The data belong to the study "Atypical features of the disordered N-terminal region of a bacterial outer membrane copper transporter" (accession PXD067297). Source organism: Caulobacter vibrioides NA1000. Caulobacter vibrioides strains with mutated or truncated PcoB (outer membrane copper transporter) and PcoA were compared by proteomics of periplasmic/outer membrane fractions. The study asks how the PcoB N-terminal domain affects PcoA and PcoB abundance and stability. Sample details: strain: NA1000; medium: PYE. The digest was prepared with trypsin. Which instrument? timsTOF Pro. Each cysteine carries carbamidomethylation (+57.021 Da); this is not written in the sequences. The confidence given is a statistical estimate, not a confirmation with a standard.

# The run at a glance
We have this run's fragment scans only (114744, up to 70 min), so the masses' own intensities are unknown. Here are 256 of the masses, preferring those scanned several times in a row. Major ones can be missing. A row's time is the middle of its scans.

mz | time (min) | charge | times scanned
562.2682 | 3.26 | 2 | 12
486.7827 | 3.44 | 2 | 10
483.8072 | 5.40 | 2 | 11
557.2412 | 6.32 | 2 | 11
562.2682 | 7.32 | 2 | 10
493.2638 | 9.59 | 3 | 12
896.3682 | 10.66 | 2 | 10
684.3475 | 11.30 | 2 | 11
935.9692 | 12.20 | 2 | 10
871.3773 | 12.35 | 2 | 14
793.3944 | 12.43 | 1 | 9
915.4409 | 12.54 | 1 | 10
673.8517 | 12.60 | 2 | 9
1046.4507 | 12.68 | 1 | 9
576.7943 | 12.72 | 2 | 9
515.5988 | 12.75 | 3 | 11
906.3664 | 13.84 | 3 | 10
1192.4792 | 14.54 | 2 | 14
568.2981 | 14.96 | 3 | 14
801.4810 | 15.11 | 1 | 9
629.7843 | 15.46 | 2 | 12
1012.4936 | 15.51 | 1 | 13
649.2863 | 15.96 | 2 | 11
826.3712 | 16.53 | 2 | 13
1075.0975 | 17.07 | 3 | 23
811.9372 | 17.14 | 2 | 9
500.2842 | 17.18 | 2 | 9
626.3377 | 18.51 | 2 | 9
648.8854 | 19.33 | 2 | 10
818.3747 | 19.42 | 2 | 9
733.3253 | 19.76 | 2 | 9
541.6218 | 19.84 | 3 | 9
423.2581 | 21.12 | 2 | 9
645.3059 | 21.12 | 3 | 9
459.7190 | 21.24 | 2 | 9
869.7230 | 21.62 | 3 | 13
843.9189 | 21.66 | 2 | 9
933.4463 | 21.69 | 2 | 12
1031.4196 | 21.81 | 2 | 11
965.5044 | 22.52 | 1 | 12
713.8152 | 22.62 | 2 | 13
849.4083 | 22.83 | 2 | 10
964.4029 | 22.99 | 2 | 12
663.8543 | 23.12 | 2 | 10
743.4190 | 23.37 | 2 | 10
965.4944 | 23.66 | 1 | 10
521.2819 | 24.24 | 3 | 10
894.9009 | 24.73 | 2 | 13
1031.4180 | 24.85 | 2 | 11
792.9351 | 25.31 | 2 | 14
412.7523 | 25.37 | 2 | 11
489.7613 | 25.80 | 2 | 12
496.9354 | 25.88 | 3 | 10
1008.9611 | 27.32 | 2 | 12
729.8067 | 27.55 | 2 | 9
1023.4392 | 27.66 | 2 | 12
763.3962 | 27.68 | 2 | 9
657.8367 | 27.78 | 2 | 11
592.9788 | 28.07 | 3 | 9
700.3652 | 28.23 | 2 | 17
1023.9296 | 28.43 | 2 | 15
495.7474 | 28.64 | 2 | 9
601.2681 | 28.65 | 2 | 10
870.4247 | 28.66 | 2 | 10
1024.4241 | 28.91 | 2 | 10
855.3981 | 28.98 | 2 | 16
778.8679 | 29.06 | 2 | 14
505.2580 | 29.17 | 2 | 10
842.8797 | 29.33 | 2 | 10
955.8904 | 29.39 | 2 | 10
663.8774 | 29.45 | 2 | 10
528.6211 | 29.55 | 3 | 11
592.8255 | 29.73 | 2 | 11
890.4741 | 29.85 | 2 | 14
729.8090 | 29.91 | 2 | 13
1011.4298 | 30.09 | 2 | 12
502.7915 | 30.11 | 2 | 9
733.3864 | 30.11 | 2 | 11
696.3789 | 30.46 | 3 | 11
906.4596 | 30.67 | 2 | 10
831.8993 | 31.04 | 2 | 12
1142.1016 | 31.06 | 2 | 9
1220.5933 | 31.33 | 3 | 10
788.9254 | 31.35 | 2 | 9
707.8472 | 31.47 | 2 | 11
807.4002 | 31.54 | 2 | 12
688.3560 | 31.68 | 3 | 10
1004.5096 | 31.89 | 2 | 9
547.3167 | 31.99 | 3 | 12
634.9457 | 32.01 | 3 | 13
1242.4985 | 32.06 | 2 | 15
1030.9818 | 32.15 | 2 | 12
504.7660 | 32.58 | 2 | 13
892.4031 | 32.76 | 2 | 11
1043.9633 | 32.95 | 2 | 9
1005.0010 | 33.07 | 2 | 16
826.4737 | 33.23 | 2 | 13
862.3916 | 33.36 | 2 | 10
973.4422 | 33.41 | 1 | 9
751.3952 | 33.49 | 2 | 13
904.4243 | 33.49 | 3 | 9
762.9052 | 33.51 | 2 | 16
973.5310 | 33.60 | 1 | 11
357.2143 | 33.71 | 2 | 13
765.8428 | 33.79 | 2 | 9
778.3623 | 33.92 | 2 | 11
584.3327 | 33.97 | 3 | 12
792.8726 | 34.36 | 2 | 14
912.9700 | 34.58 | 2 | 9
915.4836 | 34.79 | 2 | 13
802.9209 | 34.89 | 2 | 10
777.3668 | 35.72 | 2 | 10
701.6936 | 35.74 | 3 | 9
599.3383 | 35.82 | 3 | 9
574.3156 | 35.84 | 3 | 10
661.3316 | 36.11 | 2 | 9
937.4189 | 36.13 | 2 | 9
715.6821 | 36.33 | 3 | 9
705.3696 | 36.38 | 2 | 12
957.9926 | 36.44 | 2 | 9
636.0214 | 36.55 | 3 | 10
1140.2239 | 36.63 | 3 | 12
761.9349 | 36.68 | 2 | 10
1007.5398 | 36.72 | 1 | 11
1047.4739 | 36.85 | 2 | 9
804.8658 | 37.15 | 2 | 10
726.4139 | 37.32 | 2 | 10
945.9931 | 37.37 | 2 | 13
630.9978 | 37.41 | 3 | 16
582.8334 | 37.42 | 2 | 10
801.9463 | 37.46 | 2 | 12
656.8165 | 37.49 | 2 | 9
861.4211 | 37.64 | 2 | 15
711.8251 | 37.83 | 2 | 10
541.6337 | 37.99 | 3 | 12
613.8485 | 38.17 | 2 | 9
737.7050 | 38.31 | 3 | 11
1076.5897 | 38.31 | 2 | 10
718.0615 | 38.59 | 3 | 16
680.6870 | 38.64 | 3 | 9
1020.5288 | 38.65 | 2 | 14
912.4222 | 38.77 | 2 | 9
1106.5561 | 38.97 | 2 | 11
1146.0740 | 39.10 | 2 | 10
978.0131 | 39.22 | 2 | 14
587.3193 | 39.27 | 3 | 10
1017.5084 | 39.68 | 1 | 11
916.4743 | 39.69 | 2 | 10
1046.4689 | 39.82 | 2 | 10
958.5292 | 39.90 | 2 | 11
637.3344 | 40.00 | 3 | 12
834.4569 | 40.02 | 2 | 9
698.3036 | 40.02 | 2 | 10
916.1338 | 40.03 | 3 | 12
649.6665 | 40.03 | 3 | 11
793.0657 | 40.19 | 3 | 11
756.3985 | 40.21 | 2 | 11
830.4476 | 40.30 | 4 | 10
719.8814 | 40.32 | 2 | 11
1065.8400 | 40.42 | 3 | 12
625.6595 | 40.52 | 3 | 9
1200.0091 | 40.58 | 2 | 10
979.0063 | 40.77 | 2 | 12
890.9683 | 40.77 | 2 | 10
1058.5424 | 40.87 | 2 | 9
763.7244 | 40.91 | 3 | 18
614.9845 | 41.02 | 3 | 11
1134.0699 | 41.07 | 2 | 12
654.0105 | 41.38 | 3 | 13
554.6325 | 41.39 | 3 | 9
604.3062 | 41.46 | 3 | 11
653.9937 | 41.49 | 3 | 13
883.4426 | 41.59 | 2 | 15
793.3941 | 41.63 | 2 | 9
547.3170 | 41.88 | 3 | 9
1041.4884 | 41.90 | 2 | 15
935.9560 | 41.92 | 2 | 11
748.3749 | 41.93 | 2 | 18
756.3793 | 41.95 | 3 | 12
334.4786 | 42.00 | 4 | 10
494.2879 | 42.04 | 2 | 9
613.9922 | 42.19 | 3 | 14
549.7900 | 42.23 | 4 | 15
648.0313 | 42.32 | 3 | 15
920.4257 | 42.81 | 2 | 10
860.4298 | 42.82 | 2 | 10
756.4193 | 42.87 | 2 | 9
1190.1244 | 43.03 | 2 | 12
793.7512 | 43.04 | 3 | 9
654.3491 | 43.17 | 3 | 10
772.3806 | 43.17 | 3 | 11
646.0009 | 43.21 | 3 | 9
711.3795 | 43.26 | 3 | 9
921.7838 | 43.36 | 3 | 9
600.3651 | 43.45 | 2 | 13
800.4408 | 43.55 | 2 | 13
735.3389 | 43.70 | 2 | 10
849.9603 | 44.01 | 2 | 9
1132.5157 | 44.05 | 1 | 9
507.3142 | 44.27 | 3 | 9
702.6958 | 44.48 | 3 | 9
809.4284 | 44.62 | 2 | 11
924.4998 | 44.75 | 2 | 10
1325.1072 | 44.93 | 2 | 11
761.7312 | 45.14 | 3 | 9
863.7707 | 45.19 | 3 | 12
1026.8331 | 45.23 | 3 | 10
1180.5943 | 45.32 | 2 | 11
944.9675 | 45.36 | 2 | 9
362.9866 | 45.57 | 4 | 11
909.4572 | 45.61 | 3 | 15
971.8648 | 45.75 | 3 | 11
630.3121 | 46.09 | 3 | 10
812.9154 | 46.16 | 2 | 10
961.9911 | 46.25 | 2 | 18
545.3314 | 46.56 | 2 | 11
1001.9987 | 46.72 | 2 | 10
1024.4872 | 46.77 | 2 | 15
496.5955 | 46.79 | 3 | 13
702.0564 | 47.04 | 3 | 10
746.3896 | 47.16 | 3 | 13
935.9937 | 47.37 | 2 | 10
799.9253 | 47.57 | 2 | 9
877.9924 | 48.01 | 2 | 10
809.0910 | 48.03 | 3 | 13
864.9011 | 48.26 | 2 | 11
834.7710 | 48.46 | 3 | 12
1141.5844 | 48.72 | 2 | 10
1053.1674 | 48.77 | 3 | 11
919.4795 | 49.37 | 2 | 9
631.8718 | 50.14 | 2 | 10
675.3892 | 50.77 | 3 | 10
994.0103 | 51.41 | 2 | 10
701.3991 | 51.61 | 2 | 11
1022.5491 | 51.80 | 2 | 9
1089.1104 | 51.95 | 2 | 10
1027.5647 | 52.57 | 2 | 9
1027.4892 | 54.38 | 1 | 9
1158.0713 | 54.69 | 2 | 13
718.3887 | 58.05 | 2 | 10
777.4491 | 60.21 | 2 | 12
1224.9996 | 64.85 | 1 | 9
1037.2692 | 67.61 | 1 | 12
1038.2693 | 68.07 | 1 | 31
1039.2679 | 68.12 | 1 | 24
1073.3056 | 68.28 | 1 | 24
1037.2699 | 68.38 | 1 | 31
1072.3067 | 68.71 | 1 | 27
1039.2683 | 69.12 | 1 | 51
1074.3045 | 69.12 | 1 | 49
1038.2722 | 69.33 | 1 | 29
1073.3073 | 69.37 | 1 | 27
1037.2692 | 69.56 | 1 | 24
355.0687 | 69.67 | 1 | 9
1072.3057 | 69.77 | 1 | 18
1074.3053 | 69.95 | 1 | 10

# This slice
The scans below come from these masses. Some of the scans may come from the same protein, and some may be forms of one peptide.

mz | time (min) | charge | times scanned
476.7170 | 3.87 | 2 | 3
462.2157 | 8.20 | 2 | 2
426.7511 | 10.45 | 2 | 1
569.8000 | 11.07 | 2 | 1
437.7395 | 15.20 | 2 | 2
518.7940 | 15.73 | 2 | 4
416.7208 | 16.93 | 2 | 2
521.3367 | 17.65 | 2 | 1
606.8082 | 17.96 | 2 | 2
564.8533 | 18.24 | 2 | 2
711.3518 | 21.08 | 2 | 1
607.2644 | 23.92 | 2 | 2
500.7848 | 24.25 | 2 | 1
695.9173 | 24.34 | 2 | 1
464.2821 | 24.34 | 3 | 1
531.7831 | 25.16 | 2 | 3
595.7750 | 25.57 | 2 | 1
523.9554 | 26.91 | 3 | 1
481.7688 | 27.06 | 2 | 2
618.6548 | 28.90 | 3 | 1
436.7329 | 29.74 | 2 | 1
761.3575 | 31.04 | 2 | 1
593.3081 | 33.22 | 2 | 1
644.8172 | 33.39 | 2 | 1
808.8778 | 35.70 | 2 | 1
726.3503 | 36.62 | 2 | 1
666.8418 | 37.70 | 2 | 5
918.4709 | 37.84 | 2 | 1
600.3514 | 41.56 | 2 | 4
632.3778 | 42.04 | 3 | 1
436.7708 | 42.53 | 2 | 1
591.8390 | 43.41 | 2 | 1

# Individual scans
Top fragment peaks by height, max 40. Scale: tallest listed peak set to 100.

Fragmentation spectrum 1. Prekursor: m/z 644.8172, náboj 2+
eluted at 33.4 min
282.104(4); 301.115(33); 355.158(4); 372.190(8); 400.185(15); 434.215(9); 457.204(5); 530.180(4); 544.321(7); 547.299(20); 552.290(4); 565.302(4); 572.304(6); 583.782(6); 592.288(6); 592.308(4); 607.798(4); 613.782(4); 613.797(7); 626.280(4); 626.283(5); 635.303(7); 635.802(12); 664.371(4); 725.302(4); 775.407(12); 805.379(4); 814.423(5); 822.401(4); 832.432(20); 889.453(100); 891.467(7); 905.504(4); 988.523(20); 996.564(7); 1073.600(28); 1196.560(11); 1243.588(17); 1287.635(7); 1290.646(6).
Ranking:
1) DANVGGEVLCRV, confident, 99%
Protein: Small ribosomal subunit protein uS8 (rpsH, B8H4E8)
Peaks accounted for:
y8 889.45
b3 301.12
y4 547.30
y9 988.52
y7 832.43
b4 400.19
y6 775.41
parent-H2O^2 635.80
y3 434.22
a4 372.19
y7-H2O 814.42
b5 457.20
b8-NH3 725.30

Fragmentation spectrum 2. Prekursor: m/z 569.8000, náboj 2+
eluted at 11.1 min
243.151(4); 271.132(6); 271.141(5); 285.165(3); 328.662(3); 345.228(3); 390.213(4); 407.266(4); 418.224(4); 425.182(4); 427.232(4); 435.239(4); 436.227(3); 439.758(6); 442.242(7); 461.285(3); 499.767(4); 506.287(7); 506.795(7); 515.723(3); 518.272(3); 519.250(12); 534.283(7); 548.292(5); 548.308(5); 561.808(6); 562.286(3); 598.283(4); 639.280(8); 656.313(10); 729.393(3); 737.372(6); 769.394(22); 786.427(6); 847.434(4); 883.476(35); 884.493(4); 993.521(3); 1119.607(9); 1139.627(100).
Ranking:
1) AAGAVIHENTR, confident, 99%
Protein: FAD-binding oxidoreductase (CA606_18835, A0A290MR36)
Peaks accounted for:
y6 769.39
y4 519.25
y5 656.31
y5-NH3 639.28
y10^2 534.28
b4 271.14
y3 390.21
y5^2 328.66

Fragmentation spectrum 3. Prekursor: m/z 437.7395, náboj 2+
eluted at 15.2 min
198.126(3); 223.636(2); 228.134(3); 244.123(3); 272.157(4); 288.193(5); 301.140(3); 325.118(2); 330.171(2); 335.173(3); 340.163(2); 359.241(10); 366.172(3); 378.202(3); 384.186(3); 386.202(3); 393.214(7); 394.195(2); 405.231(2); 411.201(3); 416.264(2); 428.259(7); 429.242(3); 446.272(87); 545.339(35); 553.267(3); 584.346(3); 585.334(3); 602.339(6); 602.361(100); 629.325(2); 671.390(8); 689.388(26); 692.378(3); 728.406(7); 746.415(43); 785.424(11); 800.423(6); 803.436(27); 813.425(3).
Ranking:
1) AGGSGVSALR, confident, 99%
Protein: Uncharacterized protein (CCNA_02986, A0A0H3CB51)
Peaks accounted for:
y6 602.36
y4 446.27
y8 746.42
y5 545.34
y9 803.44
y7 689.39
y9-H2O 785.42
y3 359.24
y7-H2O 671.39
y8-H2O 728.41
y9-H2O^2 393.21
y4-H2O 428.26
y6-NH3 585.33
y6-H2O 584.35
y4-NH3 429.24
b6-H2O 411.20

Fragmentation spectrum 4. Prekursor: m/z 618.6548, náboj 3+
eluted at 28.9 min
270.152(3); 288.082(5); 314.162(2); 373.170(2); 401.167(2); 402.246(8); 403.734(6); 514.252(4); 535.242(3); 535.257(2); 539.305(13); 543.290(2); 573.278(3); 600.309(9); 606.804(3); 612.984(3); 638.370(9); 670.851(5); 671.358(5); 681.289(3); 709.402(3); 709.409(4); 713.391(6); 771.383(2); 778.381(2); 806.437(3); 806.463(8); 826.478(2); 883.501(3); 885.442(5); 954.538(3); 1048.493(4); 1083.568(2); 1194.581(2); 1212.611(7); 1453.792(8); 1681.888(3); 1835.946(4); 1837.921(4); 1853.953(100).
Ranking:
1) GDDLLKENYPAVHAVGR, confident, 99%
Protein: Leucyl aminopeptidase (CCNA_03032, A0A0H3CDR6)
Peaks accounted for:
parent 1853.95
y5 539.31
y6 638.37
y4 402.25
y13 1453.79
y8 806.46
y11 1212.61
y8^2 403.73
y12^2 13C 671.36
b3 288.08
y12^2 670.85
b8 885.44
y7 709.41
b5 514.25
b9 1048.49
y15 1681.89
y11^2 606.80
b10^2 573.28
parent-NH3^3 612.98
y5^2 270.15
b4 401.17
a4 373.17
y10 1083.57
b7 771.38

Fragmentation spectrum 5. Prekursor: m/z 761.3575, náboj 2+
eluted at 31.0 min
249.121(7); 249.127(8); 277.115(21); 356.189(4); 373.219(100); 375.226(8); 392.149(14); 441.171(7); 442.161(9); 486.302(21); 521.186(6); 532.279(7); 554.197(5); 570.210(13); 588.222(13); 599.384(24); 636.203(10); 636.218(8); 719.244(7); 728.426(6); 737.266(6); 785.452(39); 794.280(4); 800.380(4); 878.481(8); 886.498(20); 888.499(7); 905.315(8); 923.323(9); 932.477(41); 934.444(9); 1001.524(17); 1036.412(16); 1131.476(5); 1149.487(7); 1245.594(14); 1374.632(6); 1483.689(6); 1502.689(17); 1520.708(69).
Ranking:
1) FEDEDTGEIIPTR, confident, 99%
Protein: UPF0260 protein CCNA_03385 (CCNA_03385, B8H4M6)
Peaks accounted for:
y3 373.22
y7 785.45
y5 599.38
y4 486.30
b2 277.12
y8 886.50
y9 1001.52
b9 1036.41
y11 1245.59
b3 392.15
b8 923.32
b5 636.22
b8-H2O 905.32
b10 1149.49
b6-H2O 719.24
a2 249.12
y6 728.43
b6 737.27
b4 521.19
y12 1374.63
b10-H2O 1131.48
y3-NH3 356.19
b7 794.28

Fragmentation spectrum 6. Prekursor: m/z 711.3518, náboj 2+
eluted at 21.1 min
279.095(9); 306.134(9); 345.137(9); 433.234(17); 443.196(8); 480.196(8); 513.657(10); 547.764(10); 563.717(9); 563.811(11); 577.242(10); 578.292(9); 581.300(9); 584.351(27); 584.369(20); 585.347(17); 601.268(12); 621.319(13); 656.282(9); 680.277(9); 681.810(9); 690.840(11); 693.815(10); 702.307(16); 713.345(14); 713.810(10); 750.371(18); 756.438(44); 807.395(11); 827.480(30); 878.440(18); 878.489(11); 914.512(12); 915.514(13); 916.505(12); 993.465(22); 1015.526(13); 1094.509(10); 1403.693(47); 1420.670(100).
Ranking:
1) YDQTSATAPGLAAR, probable, 90%
Protein: Adenosine 5'-phosphosulfate reductase (cysH, A0A0H3C7B1)
Peaks accounted for:
y8 756.44
y9 827.48
y6 584.35
y10 13C 915.51
y13-NH3^2 621.32
y10 914.51
b2 279.10

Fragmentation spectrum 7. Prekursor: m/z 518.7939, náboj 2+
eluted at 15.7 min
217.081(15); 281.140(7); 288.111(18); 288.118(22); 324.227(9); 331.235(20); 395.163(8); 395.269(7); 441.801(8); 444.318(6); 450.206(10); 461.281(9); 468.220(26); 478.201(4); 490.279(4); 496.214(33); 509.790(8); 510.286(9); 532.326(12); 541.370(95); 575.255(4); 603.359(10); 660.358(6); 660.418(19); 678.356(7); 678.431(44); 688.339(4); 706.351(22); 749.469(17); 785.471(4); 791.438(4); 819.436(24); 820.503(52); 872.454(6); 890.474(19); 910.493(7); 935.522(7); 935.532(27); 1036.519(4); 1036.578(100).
Ranking:
1) TDAAHPILAK, confident, 99%
Protein: Leucyl aminopeptidase (CCNA_03032, A0A0H3CDR6)
Peaks accounted for:
parent 1036.58
y5 541.37
y8 820.50
y6 678.43
b5 496.21
y9 935.53
a5 468.22
b8 819.44
b7 706.35
b3 288.12
y3 331.24
b9 890.47
y7 749.47
b2 217.08
parent-NH3^2 510.29
int. PIL 324.23
parent-H2O^2 509.79
int. PILA 395.27
a7 678.36
y4 444.32
b9-H2O 872.45
b7-H2O 688.34
b6-H2O 575.26
a8 791.44
b5-H2O 478.20

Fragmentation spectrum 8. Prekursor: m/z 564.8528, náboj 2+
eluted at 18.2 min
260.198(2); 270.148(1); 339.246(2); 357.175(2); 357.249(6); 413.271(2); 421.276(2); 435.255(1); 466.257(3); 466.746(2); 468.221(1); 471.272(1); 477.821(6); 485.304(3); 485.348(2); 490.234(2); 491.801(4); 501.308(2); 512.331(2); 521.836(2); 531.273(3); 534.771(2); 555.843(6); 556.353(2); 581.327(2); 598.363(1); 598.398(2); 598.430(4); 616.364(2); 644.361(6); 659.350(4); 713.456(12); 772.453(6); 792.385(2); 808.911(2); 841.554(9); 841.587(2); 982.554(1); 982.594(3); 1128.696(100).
Ranking:
1) SSIKDLKPIK, confident, 99%
Protein: Small ribosomal subunit protein uS8 (rpsH, B8H4E8)
Peaks accounted for:
parent 1128.70
y6 713.46
y7 841.55
b7 772.45
b6 644.36
y3 357.25
y8^2 477.82
parent-H2O^2 555.84
y5 598.43
b9^2 491.80
b5 531.27
b9 982.59
y4 485.35
a6 616.36
y9-H2O^2 512.33
y7^2 421.28
y2 260.20
b3-H2O 270.15
b8^2 435.26

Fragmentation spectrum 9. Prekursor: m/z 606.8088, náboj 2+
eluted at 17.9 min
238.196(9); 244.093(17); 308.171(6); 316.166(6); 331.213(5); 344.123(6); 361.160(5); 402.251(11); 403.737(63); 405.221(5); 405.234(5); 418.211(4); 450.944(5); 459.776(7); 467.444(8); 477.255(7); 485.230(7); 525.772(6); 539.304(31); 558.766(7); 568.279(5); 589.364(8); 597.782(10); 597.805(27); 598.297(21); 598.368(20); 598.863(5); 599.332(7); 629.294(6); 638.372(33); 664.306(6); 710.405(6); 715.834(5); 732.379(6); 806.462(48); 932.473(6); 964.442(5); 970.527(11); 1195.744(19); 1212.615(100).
Compared with scan 4, the neutral mass is about 641.34 Da lighter. Shared peaks include scan 4's y4, y5, y6, y8 and y8^2.
Ranking:
1) ENYPAVHAVGR, confident, 99%
Protein: Leucyl aminopeptidase (CCNA_03032, A0A0H3CDR6)
Peaks accounted for:
parent 1212.62
y8^2 403.74
y8 806.46
y6 638.37
y5 539.30
parent-H2O^2 597.81
parent-NH3^2 598.30
b2 244.09
y4 402.25
int. AVH 308.17
b9-NH3 964.44
int. PAVH 405.22
y3 331.21

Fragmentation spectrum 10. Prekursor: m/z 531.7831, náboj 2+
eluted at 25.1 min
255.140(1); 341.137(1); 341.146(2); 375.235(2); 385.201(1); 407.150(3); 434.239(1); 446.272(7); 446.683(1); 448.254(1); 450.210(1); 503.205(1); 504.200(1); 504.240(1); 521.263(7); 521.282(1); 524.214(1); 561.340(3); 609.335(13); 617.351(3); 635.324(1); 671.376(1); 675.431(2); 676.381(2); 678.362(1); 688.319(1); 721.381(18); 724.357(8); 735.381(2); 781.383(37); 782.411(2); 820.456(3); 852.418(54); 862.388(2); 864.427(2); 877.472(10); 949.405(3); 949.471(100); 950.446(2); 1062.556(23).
Ranking:
1) LPAGDYALSR, confident, 99%
Protein: Leucyl aminopeptidase (CCNA_03032, A0A0H3CDR6)
Peaks accounted for:
y9 949.47
y8 852.42
y7 781.38
parent 1062.56
y5 609.34
y6 724.36
y4 446.27
int. PAGD 341.15
y3 375.24

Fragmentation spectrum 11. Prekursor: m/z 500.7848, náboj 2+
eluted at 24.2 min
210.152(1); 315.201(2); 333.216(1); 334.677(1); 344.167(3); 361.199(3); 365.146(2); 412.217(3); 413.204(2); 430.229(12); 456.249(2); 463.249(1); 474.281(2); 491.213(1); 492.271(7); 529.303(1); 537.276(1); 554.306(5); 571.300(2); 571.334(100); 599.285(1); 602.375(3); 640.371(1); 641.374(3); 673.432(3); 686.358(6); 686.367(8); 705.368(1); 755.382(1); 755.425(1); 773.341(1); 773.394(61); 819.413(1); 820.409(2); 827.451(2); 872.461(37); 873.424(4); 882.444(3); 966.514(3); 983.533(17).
Ranking:
1) KVSDPLWR, confident, 99%
Protein: Leucyl aminopeptidase (CCNA_03032, A0A0H3CDR6)
Peaks accounted for:
y4 571.33
y6 773.39
y7 872.46
b4 430.23
parent-NH3^2 492.27
y5 686.36
y4-NH3 554.31
y2 361.20
b4-H2O 412.22
y2-NH3 344.17
b3 315.20
y3 474.28
b4-NH3 413.20
b6 640.37
y5-H2O^2 334.68
y6-H2O 755.38

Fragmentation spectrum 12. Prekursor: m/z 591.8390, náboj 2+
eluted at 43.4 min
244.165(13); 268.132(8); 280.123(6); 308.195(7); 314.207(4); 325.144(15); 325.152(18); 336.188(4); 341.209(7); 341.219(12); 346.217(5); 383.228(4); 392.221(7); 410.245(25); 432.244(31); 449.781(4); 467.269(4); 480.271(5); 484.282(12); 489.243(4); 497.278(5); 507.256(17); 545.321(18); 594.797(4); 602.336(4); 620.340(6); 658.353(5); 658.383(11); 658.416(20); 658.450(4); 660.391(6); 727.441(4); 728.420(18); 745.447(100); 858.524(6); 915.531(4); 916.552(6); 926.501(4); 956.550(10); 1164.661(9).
Ranking:
1) N(-nh3)GLGISILSTPK, likely, 70%
Protein: Small ribosomal subunit protein uS8 (rpsH, B8H4E8), if the peptide is right
Peaks accounted for:
y7 745.45
y4 432.24
y6 658.42
y7-NH3 728.42
b4 325.15
y5 545.32
b6-H2O 507.26
y2 244.17
int. GLGI 341.22
b3 268.13
b7-H2O 620.34
y8 858.52
y7-H2O 727.44
int. ISI 314.21

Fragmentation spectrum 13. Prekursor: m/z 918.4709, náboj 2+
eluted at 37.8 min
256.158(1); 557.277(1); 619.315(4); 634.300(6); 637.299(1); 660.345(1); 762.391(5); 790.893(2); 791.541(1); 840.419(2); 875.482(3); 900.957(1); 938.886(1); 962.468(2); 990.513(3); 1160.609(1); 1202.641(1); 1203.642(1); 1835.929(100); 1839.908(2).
Ranking:
1) GVVFDTGGLDIKPSAGM(ox)R, likely, 80%
2) GVVFDTGGLDIKPSSGMR, unlikely, 10%
The evidence is split between these peptides.
Peaks accounted for (top candidate):
parent 1835.93
y6 634.30
y7 762.39
b6 619.32
y8 875.48
y9 990.51
y15^2 790.89
y16^2 840.42
y11 1160.61
b12 13C 1203.64
b12 1202.64

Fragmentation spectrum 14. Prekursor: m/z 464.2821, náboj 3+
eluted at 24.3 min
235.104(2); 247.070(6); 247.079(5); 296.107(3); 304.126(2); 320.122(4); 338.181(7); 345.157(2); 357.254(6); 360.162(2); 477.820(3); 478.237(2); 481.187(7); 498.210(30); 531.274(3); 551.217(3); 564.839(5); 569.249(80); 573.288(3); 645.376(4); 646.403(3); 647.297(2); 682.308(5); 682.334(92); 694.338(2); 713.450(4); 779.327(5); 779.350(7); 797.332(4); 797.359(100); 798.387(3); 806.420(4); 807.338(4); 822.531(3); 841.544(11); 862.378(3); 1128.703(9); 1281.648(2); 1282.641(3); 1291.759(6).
Against scan 8, the neutral mass is about 262.13 Da heavier. Recurring here: scan 8's y3, y6, y7 and y8^2.
Ranking:
1) VYSSIKDLKPIK, probable, 90%
Protein: Small ribosomal subunit protein uS8 (rpsH, B8H4E8)
Peaks accounted for:
y7 841.54
y10 1128.70
y3 357.25
y11 1291.76
y6 713.45
y8^2 477.82

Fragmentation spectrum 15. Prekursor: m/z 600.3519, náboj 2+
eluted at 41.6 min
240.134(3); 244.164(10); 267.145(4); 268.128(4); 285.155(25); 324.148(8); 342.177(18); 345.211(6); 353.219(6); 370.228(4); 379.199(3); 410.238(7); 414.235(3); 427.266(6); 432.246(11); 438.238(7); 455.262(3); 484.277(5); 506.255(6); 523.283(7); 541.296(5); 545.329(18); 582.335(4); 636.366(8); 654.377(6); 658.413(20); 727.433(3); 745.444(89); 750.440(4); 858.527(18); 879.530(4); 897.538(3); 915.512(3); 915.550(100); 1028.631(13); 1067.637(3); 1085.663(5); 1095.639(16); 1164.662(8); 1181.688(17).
Ranking:
1) NGLGISILSTPK, confident, 99%
Protein: Small ribosomal subunit protein uS8 (rpsH, B8H4E8)
Peaks accounted for:
y9 915.55
y7 745.44
b3 285.16
y6 658.41
y5 545.33
y8 858.53
b4 342.18
y10 1028.63
y4 432.25
y2 244.16
b5-NH3 438.24
a5 427.27
y3 345.21
y11 1085.66
b3-H2O 267.15
b3-NH3 268.13
b8-H2O 750.44
b5 455.26
y11-H2O 1067.64
y4-H2O 414.24
y9-H2O 897.54
y7-H2O 727.43

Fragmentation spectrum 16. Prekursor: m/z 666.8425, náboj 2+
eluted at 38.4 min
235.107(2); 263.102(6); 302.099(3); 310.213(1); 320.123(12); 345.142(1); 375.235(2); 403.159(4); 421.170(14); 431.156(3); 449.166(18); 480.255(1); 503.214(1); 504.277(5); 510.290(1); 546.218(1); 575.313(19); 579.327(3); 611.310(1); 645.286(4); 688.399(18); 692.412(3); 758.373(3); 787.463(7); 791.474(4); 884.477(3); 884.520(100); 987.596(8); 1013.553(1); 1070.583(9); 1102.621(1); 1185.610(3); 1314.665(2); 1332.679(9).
Ranking:
1) FDGEPVIAEISR, confident, 99%
Protein: Small ribosomal subunit protein uS8 (rpsH, B8H4E8)
Peaks accounted for:
y8 884.52
y5 575.31
y6 688.40
b4 449.17
a4 421.17
b3 320.12
y10 1070.58
parent 1332.68
y7 787.46
b2 263.10
y4 504.28
b6 645.29
y11 1185.61
int. DGE 302.10
b4-H2O 431.16
b7 758.37
y3 375.24
a2 235.11
b5 546.22
y9 1013.55
int. PVIAE 510.29
int. PVI 310.21

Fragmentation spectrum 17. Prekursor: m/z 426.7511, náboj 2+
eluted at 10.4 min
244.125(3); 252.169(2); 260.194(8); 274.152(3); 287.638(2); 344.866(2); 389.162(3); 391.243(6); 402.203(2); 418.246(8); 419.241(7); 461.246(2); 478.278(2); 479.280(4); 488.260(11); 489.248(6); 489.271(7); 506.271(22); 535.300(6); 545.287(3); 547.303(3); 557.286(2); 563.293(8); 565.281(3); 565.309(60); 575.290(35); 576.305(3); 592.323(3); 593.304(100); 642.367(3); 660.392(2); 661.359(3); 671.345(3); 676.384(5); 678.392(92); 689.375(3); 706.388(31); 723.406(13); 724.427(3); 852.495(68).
Ranking:
1) RVYSSIK, probable, 95%
Protein: Small ribosomal subunit protein uS8 (rpsH, B8H4E8)
Peaks accounted for:
b5 593.30
a6 678.39
parent 852.50
a5 565.31
b5-H2O 575.29
b6 706.39
b4 506.27
b4-H2O 488.26
y2 260.19
b3 419.24
b4-NH3 489.25
a3 391.24
a4 478.28

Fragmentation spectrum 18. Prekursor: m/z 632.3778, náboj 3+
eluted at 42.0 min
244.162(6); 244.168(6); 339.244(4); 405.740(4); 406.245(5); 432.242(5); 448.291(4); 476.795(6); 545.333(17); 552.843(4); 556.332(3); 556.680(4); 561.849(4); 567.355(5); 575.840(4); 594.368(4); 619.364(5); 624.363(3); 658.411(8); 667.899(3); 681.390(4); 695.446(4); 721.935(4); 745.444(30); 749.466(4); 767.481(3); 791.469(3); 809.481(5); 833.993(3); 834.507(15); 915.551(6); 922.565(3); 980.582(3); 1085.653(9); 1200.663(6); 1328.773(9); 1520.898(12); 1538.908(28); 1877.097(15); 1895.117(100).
Relative to scan 15, the neutral mass is about 695.42 Da heavier. Shared peaks include that scan's y2, y4, y5, y6, y7, y9 and y11. Moved by the same mass: that scan's b3 to 980.58 (b9 here).
Ranking:
1) DLKPIKN(deam)GLGISILSTPK, confident, 98%
Protein: Small ribosomal subunit protein uS8 (rpsH, B8H4E8)
Peaks accounted for:
parent 1895.12
y7 745.44
y15 1538.91
y5 545.33
y15-H2O 1520.90
y11 1085.65
y13 1328.77
y6 658.41
y12 1200.66
y9 915.55
y2 244.17
b5 567.36
b12^2 619.36
y4 432.24
b6 695.45
b7^2 405.74
b11^2 575.84
b9 980.58
y16^2 833.99

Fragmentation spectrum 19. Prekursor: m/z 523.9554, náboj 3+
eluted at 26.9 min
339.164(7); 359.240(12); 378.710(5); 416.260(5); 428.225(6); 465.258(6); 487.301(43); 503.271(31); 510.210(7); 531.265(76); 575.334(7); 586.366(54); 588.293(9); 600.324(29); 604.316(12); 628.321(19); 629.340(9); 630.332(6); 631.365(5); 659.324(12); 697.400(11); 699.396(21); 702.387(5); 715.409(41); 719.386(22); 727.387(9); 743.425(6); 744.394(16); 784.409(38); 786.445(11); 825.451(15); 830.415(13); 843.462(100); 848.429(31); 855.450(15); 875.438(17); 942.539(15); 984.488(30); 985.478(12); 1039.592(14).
Ranking:
1) GRPGYPVGAEVQAIR, confident, 99%
Protein: Leucyl aminopeptidase (CCNA_03032, A0A0H3CDR6)
Peaks accounted for:
y8 843.46
b5 531.27
y5 586.37
y4 487.30
y6 715.41
b8 784.41
a5 503.27
b10 984.49
a6 600.32
a7 699.40
b6 628.32
y8-H2O 825.45
b9 855.45
y9 942.54
y10 1039.59
y3 359.24
y7 786.45
y6-H2O 697.40
b7 727.39
y12^2 630.33
b9^2 428.23

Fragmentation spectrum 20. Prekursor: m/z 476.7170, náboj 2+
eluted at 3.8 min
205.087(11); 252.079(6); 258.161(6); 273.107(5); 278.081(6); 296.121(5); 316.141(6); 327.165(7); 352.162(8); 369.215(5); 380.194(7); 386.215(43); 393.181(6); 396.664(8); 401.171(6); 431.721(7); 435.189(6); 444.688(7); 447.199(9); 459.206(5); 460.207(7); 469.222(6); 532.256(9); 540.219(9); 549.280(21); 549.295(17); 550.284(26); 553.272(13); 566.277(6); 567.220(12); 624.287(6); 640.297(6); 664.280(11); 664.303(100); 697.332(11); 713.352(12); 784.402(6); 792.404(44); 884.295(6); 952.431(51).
Ranking:
1) CKDYPNR, confident, 99%
Protein: UPF0260 protein CCNA_03385 (CCNA_03385, B8H4M6)
Peaks accounted for:
y5 664.30
parent 952.43
y6 792.40
y3 386.22
y4 549.28
b4 567.22
b5 664.28
y4-NH3 532.26

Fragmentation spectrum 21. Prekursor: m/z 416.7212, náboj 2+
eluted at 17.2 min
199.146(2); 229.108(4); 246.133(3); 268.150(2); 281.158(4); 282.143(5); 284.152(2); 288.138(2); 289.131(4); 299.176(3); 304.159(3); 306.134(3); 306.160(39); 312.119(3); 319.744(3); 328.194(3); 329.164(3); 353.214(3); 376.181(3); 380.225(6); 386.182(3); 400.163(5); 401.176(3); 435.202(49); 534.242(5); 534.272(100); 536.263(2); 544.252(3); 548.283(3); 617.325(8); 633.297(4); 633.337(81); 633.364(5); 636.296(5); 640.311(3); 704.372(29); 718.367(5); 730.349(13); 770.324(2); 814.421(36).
Ranking:
1) QAVVEMR, confident, 99%
Protein: Uncharacterized protein (CCNA_02986, A0A0H3CB51)
Peaks accounted for:
y4 534.27
y5 633.34
y3 435.20
y2 306.16
y6 704.37
b4-H2O 380.23
b3-NH3 282.14
y2-NH3 289.13
b3-H2O 281.16
b6-H2O 640.31
b3 299.18
int. VV 199.15

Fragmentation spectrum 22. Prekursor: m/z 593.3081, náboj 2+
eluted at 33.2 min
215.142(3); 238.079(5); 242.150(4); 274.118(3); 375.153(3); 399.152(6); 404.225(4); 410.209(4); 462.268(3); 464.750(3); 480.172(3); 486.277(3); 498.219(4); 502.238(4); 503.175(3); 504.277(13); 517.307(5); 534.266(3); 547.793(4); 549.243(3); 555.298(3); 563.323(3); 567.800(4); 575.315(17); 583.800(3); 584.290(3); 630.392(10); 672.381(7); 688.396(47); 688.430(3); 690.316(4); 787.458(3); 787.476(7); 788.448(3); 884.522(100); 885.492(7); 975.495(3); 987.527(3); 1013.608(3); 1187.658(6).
Relative to scan 16, the neutral mass is about 147.07 Da lighter. Shared peaks include that scan's y4, y5, y6, y7 and y8. Moved by the same mass: that scan's b5 to 399.15 (b4 here), b6 to 498.22 (b5 here).
Ranking:
1) DGEPVIAEISR, confident, 99%
Protein: Small ribosomal subunit protein uS8 (rpsH, B8H4E8)
Peaks accounted for:
y8 884.52
y6 688.40
y5 575.32
y4 504.28
y7 787.48
b4 399.15
b5 498.22

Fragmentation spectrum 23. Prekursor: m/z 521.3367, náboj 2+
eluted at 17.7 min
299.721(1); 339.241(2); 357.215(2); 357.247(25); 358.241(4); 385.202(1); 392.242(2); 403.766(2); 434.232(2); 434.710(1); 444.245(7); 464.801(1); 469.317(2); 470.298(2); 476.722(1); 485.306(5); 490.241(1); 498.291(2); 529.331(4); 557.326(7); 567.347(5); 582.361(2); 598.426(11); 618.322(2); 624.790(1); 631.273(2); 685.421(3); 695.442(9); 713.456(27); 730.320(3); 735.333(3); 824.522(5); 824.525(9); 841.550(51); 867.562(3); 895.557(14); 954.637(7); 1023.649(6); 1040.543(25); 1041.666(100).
Relative to scan 8, the neutral mass is about 87.03 Da lighter. Shared peaks include that scan's y3, y5, y6 and y7. Shifted by that mass: that scan's b5 to 444.25 (b4 here), b6 to 557.33 (b5 here), b7 to 685.42 (b6 here), b9 to 895.56 (b8 here).
Ranking:
1) SIKDLKPIK, confident, 99%
Protein: Small ribosomal subunit protein uS8 (rpsH, B8H4E8)
Peaks accounted for:
parent 1041.67
y7 841.55
y6 713.46
y3 357.25
b8 895.56
y5 598.43
y7-NH3 824.53
y6-H2O 695.44
y8 954.64
b4 444.25
b5 557.33
int. KDLK 485.31
a5 529.33
b6 685.42
a8 867.56
y3-H2O 339.24
int. IKD 357.22
int. IKDL 470.30
y5^2 299.72

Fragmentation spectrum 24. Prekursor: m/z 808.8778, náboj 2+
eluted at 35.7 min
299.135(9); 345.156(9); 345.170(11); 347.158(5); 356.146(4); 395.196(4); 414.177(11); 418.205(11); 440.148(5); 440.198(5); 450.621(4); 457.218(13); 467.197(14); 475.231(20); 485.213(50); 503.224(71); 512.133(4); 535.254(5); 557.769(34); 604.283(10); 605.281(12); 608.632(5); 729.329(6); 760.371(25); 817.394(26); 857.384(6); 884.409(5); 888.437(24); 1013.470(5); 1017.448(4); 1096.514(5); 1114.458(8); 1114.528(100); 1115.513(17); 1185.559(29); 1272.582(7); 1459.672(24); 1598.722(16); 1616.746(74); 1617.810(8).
Ranking:
1) TGWSAPEAGGVWADGR, confident, 99%
Protein: Uncharacterized protein (CCNA_02986, A0A0H3CB51)
Peaks accounted for:
y11 1114.53
parent 1616.75
b5 503.22
b5-H2O 485.21
y11^2 557.77
y12 1185.56
y8 817.39
y7 760.37
y9 888.44
a5 475.23
b4-H2O 414.18
y4 418.21
y5 604.28
b3 345.16
y13 1272.58
b9 857.38
b7 729.33
b11 1013.47
y11-H2O 1096.51

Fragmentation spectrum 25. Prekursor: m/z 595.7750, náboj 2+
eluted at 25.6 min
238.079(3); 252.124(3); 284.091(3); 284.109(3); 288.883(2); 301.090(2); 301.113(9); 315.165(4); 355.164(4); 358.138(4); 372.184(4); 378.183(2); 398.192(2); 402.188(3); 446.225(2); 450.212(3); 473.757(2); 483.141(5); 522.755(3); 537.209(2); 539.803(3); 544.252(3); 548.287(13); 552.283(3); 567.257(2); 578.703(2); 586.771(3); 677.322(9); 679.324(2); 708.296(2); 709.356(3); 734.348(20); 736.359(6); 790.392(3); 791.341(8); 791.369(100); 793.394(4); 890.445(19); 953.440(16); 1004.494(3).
Ranking: unknown

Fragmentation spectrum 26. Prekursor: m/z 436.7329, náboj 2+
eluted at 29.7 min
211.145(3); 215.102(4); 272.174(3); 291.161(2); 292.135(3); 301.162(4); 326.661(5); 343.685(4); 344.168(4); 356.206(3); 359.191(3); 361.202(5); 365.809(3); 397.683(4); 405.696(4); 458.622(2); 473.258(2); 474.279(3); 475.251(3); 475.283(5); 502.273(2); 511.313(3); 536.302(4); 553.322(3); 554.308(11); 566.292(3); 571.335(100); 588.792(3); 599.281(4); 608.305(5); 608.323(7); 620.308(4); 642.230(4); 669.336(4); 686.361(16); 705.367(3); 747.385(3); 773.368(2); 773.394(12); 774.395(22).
Relative to scan 11, the neutral mass is about 128.10 Da lighter. The peaks in common include that scan's y2, y3, y4, y5 and y6.
Ranking:
1) VSDPLWR, confident, 99%
Protein: Leucyl aminopeptidase (CCNA_03032, A0A0H3CDR6)
Peaks accounted for:
y4 571.34
y5 686.36
y6 773.39
y4-NH3 554.31
y2 361.20
y5-NH3 669.34
y5^2 343.69
y2-NH3 344.17
int. PL 211.15
y3 474.28
y4-H2O 553.32

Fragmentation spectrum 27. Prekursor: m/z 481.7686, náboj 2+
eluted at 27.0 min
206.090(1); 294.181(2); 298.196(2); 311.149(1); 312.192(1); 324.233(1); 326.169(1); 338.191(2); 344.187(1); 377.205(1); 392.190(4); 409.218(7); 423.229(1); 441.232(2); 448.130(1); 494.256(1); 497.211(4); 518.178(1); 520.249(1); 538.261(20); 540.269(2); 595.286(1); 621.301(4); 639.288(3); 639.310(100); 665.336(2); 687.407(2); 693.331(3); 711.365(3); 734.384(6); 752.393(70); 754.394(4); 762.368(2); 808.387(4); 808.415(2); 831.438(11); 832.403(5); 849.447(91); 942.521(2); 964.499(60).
Ranking:
1) LPLTEAYR, confident, 99%
Protein: Leucyl aminopeptidase (CCNA_03032, A0A0H3CDR6)
Peaks accounted for:
y5 639.31
y7 849.45
y6 752.39
y4 538.26
y7-H2O 831.44
y3 409.22
y6-H2O 734.38
y5-H2O 621.30
y3-NH3 392.19
int. PLTE 441.23
int. PLT-H2O 294.18
int. PLT 312.19
y5-H2O^2 311.15
y4-H2O 520.25

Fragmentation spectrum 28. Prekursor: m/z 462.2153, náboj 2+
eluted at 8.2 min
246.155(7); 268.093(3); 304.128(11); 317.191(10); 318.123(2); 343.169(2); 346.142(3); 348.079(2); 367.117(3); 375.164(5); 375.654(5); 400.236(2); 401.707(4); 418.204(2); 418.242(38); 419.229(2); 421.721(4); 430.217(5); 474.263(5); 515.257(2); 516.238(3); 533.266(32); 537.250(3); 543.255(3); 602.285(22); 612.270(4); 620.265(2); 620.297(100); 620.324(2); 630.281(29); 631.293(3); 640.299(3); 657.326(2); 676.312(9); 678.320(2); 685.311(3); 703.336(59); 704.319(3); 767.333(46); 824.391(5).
Ranking:
1) GVM(ox)SDTAAR, confident, 99%
Protein: Small ribosomal subunit protein uS8 (rpsH, B8H4E8)
Peaks accounted for:
y6 620.30
y7-CH4SO 703.34
y7 767.33
y4 418.24
y5 533.27
y6-H2O 602.29
b3 304.13
y3 317.19
y2 246.16
y7-H2O^2 375.16
y7-NH3^2 375.65
parent-CH4SO^2 430.22
y5-NH3 516.24
b8-CH4SO 685.31
y5-H2O 515.26

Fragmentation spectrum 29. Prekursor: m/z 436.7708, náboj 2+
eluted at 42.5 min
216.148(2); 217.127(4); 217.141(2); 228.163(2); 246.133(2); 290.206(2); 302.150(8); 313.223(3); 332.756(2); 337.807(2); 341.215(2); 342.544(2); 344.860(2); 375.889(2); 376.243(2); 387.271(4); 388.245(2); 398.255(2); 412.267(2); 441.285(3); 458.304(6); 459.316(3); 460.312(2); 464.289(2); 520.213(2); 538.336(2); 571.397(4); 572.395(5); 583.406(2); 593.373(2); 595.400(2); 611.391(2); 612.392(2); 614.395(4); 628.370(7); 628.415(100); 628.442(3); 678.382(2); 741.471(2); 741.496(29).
Ranking:
1) MLGLAVLR, confident, 99%
Protein: Uncharacterized protein (CCNA_02986, A0A0H3CB51)
Peaks accounted for:
y6 628.42
y7 741.50
b3 302.15
y4 458.30
y3 387.27
y5 571.40
y4-NH3 441.29
int. GLAV 341.22
a2 217.14
y6-NH3 611.39

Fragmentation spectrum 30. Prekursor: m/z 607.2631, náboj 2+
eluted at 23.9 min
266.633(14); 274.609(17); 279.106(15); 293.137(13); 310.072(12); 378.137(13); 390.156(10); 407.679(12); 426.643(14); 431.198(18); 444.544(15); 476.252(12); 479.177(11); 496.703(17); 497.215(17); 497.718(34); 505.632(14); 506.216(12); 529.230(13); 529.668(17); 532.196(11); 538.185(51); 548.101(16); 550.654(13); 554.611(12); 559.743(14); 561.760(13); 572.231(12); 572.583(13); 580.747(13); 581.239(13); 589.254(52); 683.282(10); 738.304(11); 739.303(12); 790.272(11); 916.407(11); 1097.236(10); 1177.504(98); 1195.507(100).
Ranking: none found

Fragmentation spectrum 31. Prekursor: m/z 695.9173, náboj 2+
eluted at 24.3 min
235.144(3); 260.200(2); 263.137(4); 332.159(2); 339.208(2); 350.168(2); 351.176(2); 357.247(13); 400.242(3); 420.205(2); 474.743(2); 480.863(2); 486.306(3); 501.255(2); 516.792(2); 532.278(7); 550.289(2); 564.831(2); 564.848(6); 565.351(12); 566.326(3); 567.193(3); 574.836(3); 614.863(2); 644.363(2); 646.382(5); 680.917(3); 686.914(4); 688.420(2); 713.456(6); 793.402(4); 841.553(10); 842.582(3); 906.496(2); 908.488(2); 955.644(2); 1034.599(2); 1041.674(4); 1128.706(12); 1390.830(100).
Same neutral mass as scan 14, in a different charge state and at about the same time. The peaks in common include that scan's y3, y6, y7 and y10.
Ranking:
1) VYSSIKDLKPIK, confident, 99%
Protein: Small ribosomal subunit protein uS8 (rpsH, B8H4E8)
Peaks accounted for:
parent 1390.83
y3 357.25
y10 1128.71
y7 841.55
b5-H2O 532.28
y6 713.46
y10^2 564.85
y11^2 646.38
b7 793.40
parent-H2O^2 686.91
b2 263.14
y9 1041.67
a2 235.14
b10^2 566.33
b5 550.29
b9 1034.60
y2 260.20
b8 906.50
b3 350.17
b3-H2O 332.16

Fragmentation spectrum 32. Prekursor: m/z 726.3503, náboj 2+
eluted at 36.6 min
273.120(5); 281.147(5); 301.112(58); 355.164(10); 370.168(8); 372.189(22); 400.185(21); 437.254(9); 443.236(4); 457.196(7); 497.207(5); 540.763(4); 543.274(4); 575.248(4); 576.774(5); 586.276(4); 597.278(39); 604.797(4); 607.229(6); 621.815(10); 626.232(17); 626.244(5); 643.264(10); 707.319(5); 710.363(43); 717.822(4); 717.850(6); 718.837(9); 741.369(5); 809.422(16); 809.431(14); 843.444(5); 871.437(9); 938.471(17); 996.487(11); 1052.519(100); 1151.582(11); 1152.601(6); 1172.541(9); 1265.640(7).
Compared with scan 1, this peptide measures about 163.07 Da heavier. Shared peaks include that scan's b3, b4 and b5. Shifted by that mass: scan 1's y3 to 597.28 (y4 here), y4 to 710.36 (y5 here), y6 to 938.47 (y7 here), y8 to 1052.52 (y9 here), y9 to 1151.58 (y10 here).
Ranking:
1) DANVGGEVLCRVY, confident, 99%
Protein: Small ribosomal subunit protein uS8 (rpsH, B8H4E8)
Peaks accounted for:
y9 1052.52
b3 301.11
y5 710.36
y4 597.28
b4 400.19
y7 938.47
y6 809.43
y10 1151.58
b7 643.26
y3 437.25
y11 1265.64
b5 457.20
y2 281.15
a3 273.12
b7-NH3 626.24
parent-NH3^2 717.82
b11^2 586.28

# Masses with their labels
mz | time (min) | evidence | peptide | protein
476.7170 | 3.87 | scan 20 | CKDYPNR | CCNA_03385
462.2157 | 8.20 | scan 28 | GVM(ox)SDTAAR | rpsH
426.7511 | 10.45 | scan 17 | RVYSSIK | rpsH
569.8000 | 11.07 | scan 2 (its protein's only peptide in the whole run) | AAGAVIHENTR | FAD-binding oxidoreductase (A0A290MR36) (rests on one peptide)
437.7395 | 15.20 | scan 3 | AGGSGVSALR | Uncharacterized protein (A0A0H3CB51)
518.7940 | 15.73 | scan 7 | TDAAHPILAK | Leucyl aminopeptidase (A0A0H3CDR6)
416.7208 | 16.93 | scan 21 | QAVVEMR | Uncharacterized protein (A0A0H3CB51)
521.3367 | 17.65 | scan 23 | SIKDLKPIK | rpsH
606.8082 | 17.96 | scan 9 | ENYPAVHAVGR | Leucyl aminopeptidase (A0A0H3CDR6)
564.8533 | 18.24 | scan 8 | SSIKDLKPIK | rpsH
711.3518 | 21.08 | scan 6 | YDQTSATAPGLAAR | cysH
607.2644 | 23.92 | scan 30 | unlabelled | -
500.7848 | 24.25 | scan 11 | KVSDPLWR | Leucyl aminopeptidase (A0A0H3CDR6)
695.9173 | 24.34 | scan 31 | VYSSIKDLKPIK | rpsH
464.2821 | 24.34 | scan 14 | VYSSIKDLKPIK | rpsH
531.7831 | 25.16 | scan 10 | LPAGDYALSR | Leucyl aminopeptidase (A0A0H3CDR6)
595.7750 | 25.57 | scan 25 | unlabelled | -
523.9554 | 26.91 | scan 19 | GRPGYPVGAEVQAIR | Leucyl aminopeptidase (A0A0H3CDR6)
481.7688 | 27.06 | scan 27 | LPLTEAYR | Leucyl aminopeptidase (A0A0H3CDR6)
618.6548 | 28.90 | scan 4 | GDDLLKENYPAVHAVGR | Leucyl aminopeptidase (A0A0H3CDR6)
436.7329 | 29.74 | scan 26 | VSDPLWR | Leucyl aminopeptidase (A0A0H3CDR6)
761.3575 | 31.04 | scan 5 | FEDEDTGEIIPTR | CCNA_03385
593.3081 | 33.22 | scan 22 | DGEPVIAEISR | rpsH
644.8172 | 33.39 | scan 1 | DANVGGEVLCRV | rpsH
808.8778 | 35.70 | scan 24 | TGWSAPEAGGVWADGR | Uncharacterized protein (A0A0H3CB51)
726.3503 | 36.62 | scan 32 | DANVGGEVLCRVY | rpsH
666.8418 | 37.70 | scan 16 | FDGEPVIAEISR | rpsH
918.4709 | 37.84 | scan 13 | GVVFDTGGLDIKPSAGM(ox)R (uncertain) | -
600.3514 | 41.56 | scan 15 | NGLGISILSTPK | rpsH
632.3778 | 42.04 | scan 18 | DLKPIKN(deam)GLGISILSTPK | rpsH
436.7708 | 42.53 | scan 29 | MLGLAVLR | Uncharacterized protein (A0A0H3CB51)
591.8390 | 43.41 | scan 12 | N(-nh3)GLGISILSTPK (uncertain) | rpsH, if the peptide is right

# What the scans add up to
- Scans 1, 8, 14, 15, 16, 17, 18, 22, 23, 28, 31 and 32: 11 peptides of Small ribosomal subunit protein uS8 (rpsH, B8H4E8). These scans cover residues 68-79 and 86-132 of its 132 residues. Scan 12 may belong here too.
- Scans 3, 21, 24 and 29: 4 peptides of Uncharacterized protein (CCNA_02986, A0A0H3CB51). These scans cover residues 200-207 and 502-534 of its 639 residues.
- Scans 4, 7, 9, 10, 11, 19, 26 and 27: 8 peptides of Leucyl aminopeptidase (CCNA_03032, A0A0H3CDR6). These scans cover residues 2-11, 88-97, 188-204, 374-389 and 440-454 of its 466 residues.
- Scans 5 and 20: 2 peptides of UPF0260 protein CCNA_03385 (CCNA_03385, B8H4M6). These scans cover residues 36-48 and 61-67 of its 162 residues.